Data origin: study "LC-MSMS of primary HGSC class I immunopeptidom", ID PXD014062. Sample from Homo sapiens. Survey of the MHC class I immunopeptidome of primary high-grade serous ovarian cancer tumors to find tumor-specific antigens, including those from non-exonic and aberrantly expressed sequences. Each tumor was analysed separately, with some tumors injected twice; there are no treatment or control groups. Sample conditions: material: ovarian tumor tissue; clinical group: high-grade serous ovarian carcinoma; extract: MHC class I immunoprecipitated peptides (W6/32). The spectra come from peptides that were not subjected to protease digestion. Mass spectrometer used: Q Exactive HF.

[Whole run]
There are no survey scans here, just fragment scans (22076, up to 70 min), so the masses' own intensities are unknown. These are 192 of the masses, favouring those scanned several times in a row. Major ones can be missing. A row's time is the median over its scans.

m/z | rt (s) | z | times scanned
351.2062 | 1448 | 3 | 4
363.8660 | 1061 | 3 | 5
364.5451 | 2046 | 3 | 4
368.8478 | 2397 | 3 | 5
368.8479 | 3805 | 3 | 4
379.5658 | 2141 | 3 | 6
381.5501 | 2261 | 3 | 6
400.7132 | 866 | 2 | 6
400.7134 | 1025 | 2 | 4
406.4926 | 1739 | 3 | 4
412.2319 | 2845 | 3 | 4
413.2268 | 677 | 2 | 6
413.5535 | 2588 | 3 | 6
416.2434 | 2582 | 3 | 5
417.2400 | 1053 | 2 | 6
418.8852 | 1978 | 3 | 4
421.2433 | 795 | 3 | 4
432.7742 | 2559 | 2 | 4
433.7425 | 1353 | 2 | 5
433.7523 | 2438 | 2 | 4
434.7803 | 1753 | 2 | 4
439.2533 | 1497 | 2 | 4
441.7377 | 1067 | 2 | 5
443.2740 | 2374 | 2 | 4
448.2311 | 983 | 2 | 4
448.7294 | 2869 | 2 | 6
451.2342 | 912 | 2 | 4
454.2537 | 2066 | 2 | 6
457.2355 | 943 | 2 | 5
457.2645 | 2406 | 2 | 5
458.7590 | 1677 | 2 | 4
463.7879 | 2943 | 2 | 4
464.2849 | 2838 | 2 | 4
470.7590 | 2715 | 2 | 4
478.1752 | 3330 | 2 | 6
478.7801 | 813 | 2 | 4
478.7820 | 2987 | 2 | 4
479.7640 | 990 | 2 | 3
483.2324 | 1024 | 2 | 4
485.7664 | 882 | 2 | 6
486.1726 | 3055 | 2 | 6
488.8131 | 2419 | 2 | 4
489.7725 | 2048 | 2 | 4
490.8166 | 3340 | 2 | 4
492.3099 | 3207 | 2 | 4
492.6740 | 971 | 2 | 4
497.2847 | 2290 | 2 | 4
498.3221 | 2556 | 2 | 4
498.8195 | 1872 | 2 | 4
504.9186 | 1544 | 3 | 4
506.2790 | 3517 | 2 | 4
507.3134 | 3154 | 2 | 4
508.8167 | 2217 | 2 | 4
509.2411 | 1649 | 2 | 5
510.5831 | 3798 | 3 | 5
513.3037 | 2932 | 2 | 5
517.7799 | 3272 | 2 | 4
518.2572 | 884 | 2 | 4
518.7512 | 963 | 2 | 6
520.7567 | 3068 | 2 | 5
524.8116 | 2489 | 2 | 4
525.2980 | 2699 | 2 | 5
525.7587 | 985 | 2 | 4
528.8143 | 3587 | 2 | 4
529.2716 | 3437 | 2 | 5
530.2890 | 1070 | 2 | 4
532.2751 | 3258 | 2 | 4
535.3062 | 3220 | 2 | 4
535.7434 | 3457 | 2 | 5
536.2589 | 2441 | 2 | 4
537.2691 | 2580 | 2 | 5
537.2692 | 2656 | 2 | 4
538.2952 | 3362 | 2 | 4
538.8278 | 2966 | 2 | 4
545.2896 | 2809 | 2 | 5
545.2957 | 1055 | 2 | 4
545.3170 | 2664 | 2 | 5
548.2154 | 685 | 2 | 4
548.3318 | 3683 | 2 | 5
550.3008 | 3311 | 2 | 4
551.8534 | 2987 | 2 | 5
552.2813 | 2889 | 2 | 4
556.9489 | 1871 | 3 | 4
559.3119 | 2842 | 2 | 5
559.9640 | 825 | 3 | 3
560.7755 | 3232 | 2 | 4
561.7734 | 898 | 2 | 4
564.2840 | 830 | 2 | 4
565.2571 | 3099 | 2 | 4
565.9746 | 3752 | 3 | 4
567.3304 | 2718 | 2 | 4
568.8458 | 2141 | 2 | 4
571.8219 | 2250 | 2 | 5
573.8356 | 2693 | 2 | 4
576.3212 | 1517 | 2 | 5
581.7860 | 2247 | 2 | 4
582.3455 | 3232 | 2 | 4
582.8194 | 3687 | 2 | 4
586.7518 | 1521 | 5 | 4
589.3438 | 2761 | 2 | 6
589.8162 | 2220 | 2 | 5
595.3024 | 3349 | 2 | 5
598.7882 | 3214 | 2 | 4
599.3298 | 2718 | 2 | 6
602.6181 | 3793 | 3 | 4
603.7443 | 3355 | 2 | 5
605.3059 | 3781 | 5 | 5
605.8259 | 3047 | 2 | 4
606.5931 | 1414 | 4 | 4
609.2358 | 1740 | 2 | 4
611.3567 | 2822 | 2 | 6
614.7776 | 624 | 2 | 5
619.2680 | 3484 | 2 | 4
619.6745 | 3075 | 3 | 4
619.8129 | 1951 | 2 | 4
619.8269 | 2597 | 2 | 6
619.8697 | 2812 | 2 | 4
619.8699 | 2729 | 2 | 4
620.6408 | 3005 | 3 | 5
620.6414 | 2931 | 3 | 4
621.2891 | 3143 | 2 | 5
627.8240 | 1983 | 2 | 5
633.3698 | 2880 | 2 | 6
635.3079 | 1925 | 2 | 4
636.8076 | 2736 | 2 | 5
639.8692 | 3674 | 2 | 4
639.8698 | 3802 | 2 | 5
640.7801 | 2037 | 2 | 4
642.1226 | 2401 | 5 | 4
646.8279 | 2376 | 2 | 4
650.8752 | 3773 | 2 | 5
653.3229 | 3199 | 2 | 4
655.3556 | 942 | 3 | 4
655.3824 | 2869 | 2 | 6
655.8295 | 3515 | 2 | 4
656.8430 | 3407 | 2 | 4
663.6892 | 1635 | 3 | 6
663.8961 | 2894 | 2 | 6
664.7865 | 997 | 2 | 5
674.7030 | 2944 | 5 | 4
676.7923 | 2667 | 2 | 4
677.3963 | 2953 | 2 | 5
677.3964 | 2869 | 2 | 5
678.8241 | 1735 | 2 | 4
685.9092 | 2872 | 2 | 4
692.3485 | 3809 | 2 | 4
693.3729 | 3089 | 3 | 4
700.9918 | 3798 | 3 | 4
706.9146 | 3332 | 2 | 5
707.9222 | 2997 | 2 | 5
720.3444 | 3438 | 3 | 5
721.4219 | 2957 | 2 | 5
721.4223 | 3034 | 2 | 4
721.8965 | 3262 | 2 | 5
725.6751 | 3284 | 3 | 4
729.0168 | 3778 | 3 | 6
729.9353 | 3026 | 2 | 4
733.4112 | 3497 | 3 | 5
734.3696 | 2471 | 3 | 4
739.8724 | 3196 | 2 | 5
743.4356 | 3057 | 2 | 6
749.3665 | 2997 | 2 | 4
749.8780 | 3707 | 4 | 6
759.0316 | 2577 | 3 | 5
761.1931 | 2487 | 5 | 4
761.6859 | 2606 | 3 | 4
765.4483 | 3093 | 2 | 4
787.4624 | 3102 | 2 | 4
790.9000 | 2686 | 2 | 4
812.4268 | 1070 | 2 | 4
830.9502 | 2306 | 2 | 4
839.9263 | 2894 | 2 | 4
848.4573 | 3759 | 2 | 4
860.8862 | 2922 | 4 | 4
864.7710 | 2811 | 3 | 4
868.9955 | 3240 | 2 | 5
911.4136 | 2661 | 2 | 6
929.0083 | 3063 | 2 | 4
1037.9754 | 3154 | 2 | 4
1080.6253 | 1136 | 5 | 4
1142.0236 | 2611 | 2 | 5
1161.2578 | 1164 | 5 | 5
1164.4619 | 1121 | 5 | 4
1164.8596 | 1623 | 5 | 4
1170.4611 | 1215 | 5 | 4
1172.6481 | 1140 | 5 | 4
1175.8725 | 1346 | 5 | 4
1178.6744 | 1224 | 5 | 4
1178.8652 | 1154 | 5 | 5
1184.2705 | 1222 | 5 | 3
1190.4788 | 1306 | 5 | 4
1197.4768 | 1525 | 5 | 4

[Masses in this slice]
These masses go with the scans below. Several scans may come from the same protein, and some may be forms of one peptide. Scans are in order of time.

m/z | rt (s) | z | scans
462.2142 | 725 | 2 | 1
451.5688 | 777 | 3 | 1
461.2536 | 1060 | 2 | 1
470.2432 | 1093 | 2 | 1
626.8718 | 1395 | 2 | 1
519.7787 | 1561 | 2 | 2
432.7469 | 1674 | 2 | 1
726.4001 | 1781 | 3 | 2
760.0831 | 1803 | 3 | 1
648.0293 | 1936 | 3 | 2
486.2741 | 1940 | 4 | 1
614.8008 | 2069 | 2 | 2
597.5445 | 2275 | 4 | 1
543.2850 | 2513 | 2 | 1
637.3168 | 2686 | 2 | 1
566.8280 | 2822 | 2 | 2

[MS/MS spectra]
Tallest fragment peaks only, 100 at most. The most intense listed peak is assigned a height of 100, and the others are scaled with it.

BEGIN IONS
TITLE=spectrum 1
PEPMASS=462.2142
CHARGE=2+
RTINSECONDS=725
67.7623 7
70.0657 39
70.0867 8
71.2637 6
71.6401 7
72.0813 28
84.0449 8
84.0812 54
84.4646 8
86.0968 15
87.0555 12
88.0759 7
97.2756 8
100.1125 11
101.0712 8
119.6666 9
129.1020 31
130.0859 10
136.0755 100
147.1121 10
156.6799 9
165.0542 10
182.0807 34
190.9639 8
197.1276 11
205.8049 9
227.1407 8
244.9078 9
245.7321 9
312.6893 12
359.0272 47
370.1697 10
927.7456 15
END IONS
Candidate: no confident match

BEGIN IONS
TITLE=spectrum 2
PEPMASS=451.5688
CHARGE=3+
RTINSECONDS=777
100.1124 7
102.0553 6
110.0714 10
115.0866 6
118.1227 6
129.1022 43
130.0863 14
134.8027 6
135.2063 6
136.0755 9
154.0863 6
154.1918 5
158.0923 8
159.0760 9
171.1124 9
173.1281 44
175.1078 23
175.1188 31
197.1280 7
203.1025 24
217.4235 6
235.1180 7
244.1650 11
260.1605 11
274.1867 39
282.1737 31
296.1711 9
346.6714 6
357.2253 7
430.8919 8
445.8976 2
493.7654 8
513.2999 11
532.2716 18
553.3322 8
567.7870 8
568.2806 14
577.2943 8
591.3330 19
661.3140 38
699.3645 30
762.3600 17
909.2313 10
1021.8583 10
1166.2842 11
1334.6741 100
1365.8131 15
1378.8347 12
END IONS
Candidate: TVRPHTEEEVR, near certain
Fragment assignments: imm(E) 102.06, imm(H) 110.07, y1-NH3+ 158.09, a2+ 173.13, y1+ 175.12, y2+ 274.19, b5++ 296.17, b3+ 357.23, y4+ 532.27, y9-H2O++ 567.79, y9-NH3++ 568.28, b5+ 591.33, y5+ 661.31, y6+ 762.36

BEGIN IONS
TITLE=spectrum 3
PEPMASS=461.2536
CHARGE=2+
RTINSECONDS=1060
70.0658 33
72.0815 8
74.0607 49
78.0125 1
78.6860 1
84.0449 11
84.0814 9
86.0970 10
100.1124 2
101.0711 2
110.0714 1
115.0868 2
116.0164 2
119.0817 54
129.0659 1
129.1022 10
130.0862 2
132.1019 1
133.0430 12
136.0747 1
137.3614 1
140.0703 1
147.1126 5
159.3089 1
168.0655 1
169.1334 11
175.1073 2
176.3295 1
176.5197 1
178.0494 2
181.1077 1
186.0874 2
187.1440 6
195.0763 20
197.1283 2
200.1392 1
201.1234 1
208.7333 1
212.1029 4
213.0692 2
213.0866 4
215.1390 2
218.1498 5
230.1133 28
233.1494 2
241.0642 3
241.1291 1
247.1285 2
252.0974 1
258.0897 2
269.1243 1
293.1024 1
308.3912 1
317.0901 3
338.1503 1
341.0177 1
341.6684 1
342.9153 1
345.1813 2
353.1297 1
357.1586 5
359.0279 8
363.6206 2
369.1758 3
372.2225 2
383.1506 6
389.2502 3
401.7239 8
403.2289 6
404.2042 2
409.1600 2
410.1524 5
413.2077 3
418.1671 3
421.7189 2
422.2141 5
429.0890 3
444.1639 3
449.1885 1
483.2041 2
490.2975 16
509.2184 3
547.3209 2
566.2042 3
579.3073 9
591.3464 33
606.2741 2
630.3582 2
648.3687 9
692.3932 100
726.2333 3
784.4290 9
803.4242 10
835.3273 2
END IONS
Candidate: TQTTTRTI, near certain
Fragment assignments: a1+ 74.06, imm(Q-NH3) 84.04, imm(L/I) 86.10, imm(Q) 101.07, y1+ 132.10, b2-H2O+ 212.10, b2-NH3+ 213.09, y2-H2O+ 215.14, b2+ 230.11, y2+ 233.15, b6++ 345.18, y3-NH3+ 372.22, y3+ 389.25, y7-H2O++ 401.72, y4+ 490.30, y5+ 591.35, y6+ 692.39, y7-NH3+ 803.42

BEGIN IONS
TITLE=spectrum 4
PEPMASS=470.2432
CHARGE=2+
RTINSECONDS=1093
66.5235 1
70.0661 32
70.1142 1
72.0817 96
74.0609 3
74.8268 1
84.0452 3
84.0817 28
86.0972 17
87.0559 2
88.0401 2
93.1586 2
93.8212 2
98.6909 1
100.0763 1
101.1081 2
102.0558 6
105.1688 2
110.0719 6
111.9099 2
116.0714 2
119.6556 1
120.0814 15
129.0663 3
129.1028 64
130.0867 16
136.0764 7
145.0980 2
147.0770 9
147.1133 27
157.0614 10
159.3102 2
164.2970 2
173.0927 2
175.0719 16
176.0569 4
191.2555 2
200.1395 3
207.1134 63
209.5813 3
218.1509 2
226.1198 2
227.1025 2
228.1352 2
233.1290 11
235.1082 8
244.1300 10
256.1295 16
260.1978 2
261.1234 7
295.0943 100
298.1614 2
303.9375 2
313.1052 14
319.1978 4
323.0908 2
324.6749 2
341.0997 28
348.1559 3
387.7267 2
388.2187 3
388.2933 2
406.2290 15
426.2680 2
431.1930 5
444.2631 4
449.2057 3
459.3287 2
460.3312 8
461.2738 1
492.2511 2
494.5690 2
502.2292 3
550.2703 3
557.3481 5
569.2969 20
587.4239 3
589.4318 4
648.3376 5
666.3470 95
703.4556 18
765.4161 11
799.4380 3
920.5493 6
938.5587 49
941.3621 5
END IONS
Candidate: SSVPYSTAK, near certain
Fragment assignments: imm(P) 70.07, imm(V) 72.08, imm(T) 74.06, imm(K-NH3) 84.08, imm(K) 101.11, y1-H2O+ 129.10, y1-NH3+ 130.09, imm(Y) 136.08, a2+ 147.08, y1+ 147.11, b2-H2O+ 157.06, b2+ 175.07, y2-H2O+ 200.14, y2+ 218.15, b3-H2O+ 256.13, y3+ 319.20, y6-H2O++ 324.67, int(PYS) 348.16, y4-H2O+ 388.22, y4+ 406.23, int(PYST) 449.21, y5+ 569.30, y6-H2O+ 648.34, y6+ 666.35, y7+ 765.42

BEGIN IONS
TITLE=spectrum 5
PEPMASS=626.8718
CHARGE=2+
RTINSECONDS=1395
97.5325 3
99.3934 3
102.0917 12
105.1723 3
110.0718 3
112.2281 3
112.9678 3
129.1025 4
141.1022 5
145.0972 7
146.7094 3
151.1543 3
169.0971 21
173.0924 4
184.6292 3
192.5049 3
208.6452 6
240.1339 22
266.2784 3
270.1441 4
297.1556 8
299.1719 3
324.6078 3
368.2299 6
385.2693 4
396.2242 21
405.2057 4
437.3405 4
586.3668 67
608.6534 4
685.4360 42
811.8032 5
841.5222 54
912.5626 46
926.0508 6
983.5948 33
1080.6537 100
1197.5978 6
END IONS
Candidate: TAPAAGVVPSRVK, near certain
Fragment assignments: y1-H2O+ 129.10, int(AP-CO) 141.10, a2+ 145.10, int(AP) 169.10, b2+ 173.09, int(APA) 240.13, b3+ 270.14, int(PAAG) 297.16, int(AAGV) 299.17, int(PAAGV) 396.22, y5+ 586.37, y6+ 685.44, y8+ 841.52, y9+ 912.56, y10+ 983.59, y11+ 1080.65

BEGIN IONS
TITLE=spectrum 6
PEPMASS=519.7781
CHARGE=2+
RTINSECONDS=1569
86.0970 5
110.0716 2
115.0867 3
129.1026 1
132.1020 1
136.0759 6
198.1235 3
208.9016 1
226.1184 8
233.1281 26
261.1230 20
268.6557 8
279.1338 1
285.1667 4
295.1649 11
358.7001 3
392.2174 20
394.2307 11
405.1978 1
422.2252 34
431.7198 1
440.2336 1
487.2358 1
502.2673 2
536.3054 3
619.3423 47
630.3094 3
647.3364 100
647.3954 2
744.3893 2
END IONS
Candidate: RQHPQPYI, very likely
Fragment assignments: imm(L/I) 86.10, imm(H) 110.07, y1+ 132.10, imm(Y) 136.08, int(PQ-CO) 198.12, int(PQ) 226.12, int(PY-CO) 233.13, int(PY) 261.12, b2+ 285.17, y2+ 295.16, y3+ 392.22, a3+ 394.23, b3-NH3+ 405.20, b3+ 422.23, y4-H2O+ 502.27, a5+ 619.34, b5-NH3+ 630.31, b5+ 647.34, b6+ 744.39

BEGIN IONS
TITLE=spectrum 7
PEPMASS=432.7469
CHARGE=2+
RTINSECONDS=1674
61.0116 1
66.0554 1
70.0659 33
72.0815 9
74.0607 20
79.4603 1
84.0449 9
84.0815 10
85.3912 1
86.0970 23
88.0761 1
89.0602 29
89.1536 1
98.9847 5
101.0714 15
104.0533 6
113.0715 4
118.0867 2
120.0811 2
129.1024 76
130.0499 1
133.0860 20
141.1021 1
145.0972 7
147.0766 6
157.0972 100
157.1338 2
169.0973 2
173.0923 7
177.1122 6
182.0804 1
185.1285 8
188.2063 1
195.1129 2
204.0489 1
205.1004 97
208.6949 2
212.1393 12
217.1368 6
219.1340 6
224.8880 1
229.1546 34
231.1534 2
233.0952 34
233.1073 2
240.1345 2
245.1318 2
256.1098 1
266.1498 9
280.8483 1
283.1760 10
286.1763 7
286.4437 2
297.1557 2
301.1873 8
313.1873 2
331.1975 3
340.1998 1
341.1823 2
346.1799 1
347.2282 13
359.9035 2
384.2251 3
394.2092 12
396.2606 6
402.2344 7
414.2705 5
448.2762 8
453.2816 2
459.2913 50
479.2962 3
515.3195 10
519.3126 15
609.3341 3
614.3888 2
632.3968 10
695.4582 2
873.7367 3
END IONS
Candidate: TMLATKTV, very likely
Fragment assignments: imm(V) 72.08, a1+ 74.06, imm(K-NH3) 84.08, imm(L/I) 86.10, imm(M) 104.05, y1+ 118.09, a2+ 205.10, y2+ 219.13, b2+ 233.10, int(ATK-H2O) 283.18, int(LAT) 286.18, int(ATK) 301.19, int(TKT-H2O) 313.19, int(TKT) 331.20, b3+ 346.18, y3+ 347.23, int(ATKT) 402.23, int(LATK) 414.27, y4+ 448.28, y5+ 519.31, y6-H2O+ 614.39, y6+ 632.40

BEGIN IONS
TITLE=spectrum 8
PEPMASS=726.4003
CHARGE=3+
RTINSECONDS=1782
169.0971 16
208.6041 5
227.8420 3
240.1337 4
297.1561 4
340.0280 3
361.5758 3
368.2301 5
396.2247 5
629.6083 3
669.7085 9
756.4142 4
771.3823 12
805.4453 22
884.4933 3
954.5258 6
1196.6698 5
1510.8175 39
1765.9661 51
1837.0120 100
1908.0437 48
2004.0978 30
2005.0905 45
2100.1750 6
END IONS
Compared with scan 5, the neutral mass is about 924.45 Da heavier. Shifted by that mass: that scan's y5+ to 1510.82 (y14+ here), y8+ to 1765.97 (y17+ here), y9+ to 1837.01 (y18+ here), y10+ to 1908.04 (y19+ here), y11+ to 2005.09 (y20+ here).
Candidate: TAPAAGVVPSRVKATPMPSRPS, very likely
Fragment assignments: int(AP) 169.10, int(APA) 240.13, int(PAAG) 297.16, int(PAAGV) 396.22, y7+ 771.38, y15++ 805.45, y19++ 954.53, y14+ 1510.82, y17+ 1765.97, y18+ 1837.01, y19+ 1908.04, y20+ 2005.09

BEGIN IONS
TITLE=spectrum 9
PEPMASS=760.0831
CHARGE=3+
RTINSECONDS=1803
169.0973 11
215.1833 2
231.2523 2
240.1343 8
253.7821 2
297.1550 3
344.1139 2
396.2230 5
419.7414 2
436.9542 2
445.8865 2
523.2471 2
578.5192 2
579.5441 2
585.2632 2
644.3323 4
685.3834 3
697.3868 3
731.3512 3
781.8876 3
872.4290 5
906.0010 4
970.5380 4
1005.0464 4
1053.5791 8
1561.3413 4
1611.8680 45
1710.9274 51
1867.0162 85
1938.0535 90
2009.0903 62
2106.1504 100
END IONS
Against scan 8, this peptide measures about 101.05 Da heavier. Shifted by that mass: that scan's y7+ to 872.43 (y8+ here), y14+ to 1611.87 (y15+ here), y17+ to 1867.02 (y18+ here), y18+ to 1938.05 (y19+ here), y19+ to 2009.09 (y20+ here).
Candidate: TAPAAGVVPSRVKATPMPSRPST, very likely
Fragment assignments: int(AP) 169.10, int(APA) 240.13, int(PAAG) 297.16, int(PAAGV) 396.22, y6+ 644.33, y8+ 872.43, y20++ 1005.05, y21++ 1053.58, y15+ 1611.87, y16+ 1710.93, y18+ 1867.02, y19+ 1938.05, y20+ 2009.09, y21+ 2106.15

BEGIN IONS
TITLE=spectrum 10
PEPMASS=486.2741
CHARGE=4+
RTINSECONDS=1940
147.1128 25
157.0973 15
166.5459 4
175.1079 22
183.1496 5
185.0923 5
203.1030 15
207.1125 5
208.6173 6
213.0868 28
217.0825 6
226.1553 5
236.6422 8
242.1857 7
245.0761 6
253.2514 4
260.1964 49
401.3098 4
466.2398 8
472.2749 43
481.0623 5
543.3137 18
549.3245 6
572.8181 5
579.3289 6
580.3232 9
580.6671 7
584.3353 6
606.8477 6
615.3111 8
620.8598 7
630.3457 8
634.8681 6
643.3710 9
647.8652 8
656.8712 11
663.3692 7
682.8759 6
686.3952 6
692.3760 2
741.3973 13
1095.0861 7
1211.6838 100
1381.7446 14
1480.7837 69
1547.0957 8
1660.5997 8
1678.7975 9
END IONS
Candidate: TTPRLSRLATNTSAPDLK, very likely
Fragment assignments: y1+ 147.11, a2+ 175.11, b2-H2O+ 185.09, b2+ 203.10, int(PD) 213.09, y4++ 236.64, y2-H2O+ 242.19, y2+ 260.20, y4+ 472.27, y5+ 543.31, b10++ 549.32, y16+++ 580.67, y6+ 630.35, b12-H2O++ 647.87, b12++ 656.87, b11+ 1211.68, b13-H2O+ 1381.74

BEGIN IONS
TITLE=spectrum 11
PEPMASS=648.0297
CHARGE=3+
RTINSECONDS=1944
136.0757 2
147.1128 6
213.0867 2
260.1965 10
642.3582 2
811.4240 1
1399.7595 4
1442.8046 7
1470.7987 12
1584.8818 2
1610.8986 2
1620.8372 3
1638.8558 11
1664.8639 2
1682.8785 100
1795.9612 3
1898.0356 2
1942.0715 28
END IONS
Candidate: TTPRLSRLATNTSAPDLK, toss-up
Fragment assignments: y1+ 147.11, int(PD) 213.09, y2+ 260.20, precursor-NH3+++ 642.36, b13+ 1399.76, a14+ 1442.80, b14+ 1470.80, b16-H2O+ 1664.86, b16+ 1682.88, b17+ 1795.96, precursor+ 1942.07

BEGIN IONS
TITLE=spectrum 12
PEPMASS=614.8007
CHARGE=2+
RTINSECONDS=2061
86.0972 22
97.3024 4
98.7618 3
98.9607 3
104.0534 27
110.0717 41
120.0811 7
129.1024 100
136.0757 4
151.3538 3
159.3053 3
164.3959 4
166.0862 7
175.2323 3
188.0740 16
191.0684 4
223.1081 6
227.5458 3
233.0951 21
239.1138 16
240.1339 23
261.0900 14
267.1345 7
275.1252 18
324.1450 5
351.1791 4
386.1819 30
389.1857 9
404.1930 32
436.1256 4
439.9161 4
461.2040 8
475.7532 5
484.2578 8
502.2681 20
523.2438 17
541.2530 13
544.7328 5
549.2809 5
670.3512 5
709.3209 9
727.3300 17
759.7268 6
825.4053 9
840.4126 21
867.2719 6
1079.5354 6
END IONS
Candidate: MEKIWHHTF, near certain
Fragment assignments: imm(L/I) 86.10, imm(M) 104.05, imm(H) 110.07, imm(F) 120.08, y1+ 166.09, a2+ 233.10, int(HT) 239.11, b2+ 261.09, y2+ 267.13, int(HH) 275.13, int(WH) 324.15, y3-H2O+ 386.18, b3+ 389.19, y3+ 404.19, int(WHH) 461.20, y7-H2O++ 475.75, b4-H2O+ 484.26, b4+ 502.27, y4-H2O+ 523.24, y4+ 541.25, y8++ 549.28, y5-H2O+ 709.32, y5+ 727.33, b6+ 825.41, y6+ 840.41, y8-H2O+ 1079.54

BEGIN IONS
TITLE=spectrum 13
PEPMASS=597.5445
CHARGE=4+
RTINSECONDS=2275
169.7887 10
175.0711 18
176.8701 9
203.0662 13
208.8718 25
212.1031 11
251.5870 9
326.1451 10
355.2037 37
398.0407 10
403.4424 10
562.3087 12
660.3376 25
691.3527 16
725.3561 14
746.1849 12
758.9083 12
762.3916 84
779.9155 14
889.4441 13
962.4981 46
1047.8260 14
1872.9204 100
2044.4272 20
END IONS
Candidate: SDPSKPGGNVEGATQSLAEQMRK, very likely
Fragment assignments: a2+ 175.07, b2+ 203.07, int(PGG) 212.10, int(PGGN) 326.15, y4+ 562.31, y12++ 660.34, y5+ 691.35, y6+ 762.39, y8+ 962.50, y18+ 1872.92

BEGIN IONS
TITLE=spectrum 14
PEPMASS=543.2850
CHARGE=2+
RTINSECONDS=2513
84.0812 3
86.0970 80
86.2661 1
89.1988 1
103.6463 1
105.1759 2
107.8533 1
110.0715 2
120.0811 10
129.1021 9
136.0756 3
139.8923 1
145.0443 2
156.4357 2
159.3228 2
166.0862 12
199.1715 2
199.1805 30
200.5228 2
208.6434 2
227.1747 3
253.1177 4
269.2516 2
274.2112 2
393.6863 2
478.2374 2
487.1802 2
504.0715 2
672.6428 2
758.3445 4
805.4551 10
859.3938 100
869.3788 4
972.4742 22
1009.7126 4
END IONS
Candidate: ILTERGYSF, very likely
Fragment assignments: imm(L/I) 86.10, imm(F) 120.08, imm(Y) 136.08, y1+ 166.09, a2+ 199.18, b2+ 227.17, y2+ 253.12, y6+ 758.34, y7+ 859.39, y8+ 972.47

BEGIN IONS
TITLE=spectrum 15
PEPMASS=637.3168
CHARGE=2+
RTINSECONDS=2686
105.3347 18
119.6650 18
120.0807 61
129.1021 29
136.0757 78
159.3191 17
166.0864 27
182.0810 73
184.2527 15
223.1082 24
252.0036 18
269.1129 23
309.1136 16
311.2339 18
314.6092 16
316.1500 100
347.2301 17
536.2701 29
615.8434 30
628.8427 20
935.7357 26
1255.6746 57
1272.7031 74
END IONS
Candidate: not identified

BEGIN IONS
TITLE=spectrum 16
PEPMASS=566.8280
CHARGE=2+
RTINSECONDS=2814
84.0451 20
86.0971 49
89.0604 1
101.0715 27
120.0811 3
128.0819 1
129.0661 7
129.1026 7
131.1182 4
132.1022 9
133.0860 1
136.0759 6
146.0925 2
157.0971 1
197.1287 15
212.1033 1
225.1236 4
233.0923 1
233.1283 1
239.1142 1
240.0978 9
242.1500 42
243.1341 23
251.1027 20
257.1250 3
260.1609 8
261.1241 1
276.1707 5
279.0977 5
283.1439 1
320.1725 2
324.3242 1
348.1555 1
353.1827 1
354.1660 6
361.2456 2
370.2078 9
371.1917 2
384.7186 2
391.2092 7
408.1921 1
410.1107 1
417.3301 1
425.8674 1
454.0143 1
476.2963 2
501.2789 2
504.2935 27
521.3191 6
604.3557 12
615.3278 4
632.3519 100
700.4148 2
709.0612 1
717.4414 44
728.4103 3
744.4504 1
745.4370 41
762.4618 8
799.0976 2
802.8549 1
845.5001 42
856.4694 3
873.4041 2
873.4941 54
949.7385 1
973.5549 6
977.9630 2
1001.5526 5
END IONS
Candidate: RYALQLQQI, near certain
Fragment assignments: imm(Q-NH3) 84.05, imm(L/I) 86.10, imm(Q) 101.07, y1+ 132.10, imm(Y) 136.08, y2-H2O+ 242.15, y2-NH3+ 243.13, int(QQ) 257.13, y2+ 260.16, b2+ 320.17, y3-H2O+ 370.21, y3-NH3+ 371.19, b3+ 391.21, a4+ 476.30, b8++ 501.28, b4+ 504.29, a5+ 604.36, b5-NH3+ 615.33, b5+ 632.35, a6+ 717.44, b6-NH3+ 728.41, b6+ 745.44, a7+ 845.50, b7-NH3+ 856.47, b7+ 873.49, a8+ 973.55, b8+ 1001.55

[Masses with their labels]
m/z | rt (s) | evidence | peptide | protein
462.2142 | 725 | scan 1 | no label | -
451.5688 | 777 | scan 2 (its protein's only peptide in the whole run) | TVRPHTEEEVR | UBXN7 (rests on one peptide)
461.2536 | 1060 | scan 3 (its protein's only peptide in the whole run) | TQTTTRTI | ZFP64 (rests on one peptide)
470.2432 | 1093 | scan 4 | SSVPYSTAK | NUP214
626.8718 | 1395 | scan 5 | TAPAAGVVPSRVK | MAP4
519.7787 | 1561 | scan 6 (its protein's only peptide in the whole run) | RQHPQPYI | NDUFB9 (rests on one peptide)
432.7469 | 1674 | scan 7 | TMLATKTV | NUP214
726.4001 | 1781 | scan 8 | TAPAAGVVPSRVKATPMPSRPS | MAP4
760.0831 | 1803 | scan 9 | TAPAAGVVPSRVKATPMPSRPST | MAP4
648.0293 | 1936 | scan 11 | TTPRLSRLATNTSAPDLK (uncertain) | MAP4, if the peptide is right
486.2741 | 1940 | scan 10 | TTPRLSRLATNTSAPDLK | MAP4
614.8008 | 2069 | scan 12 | MEKIWHHTF | ACTB (or a close relative)
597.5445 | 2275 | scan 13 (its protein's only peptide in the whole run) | SDPSKPGGNVEGATQSLAEQMRK | SQSTM1 (rests on one peptide)
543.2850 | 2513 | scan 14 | ILTERGYSF | ACTB (or a close relative)
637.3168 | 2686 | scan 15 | no label | -
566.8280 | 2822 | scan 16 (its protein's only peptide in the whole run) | RYALQLQQI | KRT13 (or a close relative), a contaminant (rests on one peptide)

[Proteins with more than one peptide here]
- Scans 4 and 7: 2 peptides of Nuclear pore complex protein Nup214 (NUP214, P35658). These scans cover residues 1068-1075 and 1141-1149 of its 2090 residues.
- Scans 5, 8, 9 and 10: 4 peptides of Microtubule-associated protein 4 (MAP4, P27816). These scans cover residues 878-900 and 916-933 of its 1152 residues. Scan 11 may belong here too.
- Scans 12 and 14: 2 peptides of Actin, cytoplasmic 1 (ACTB, P60709). These scans cover residues 82-90 and 192-200 of its 375 residues. Each could also come from a close relative.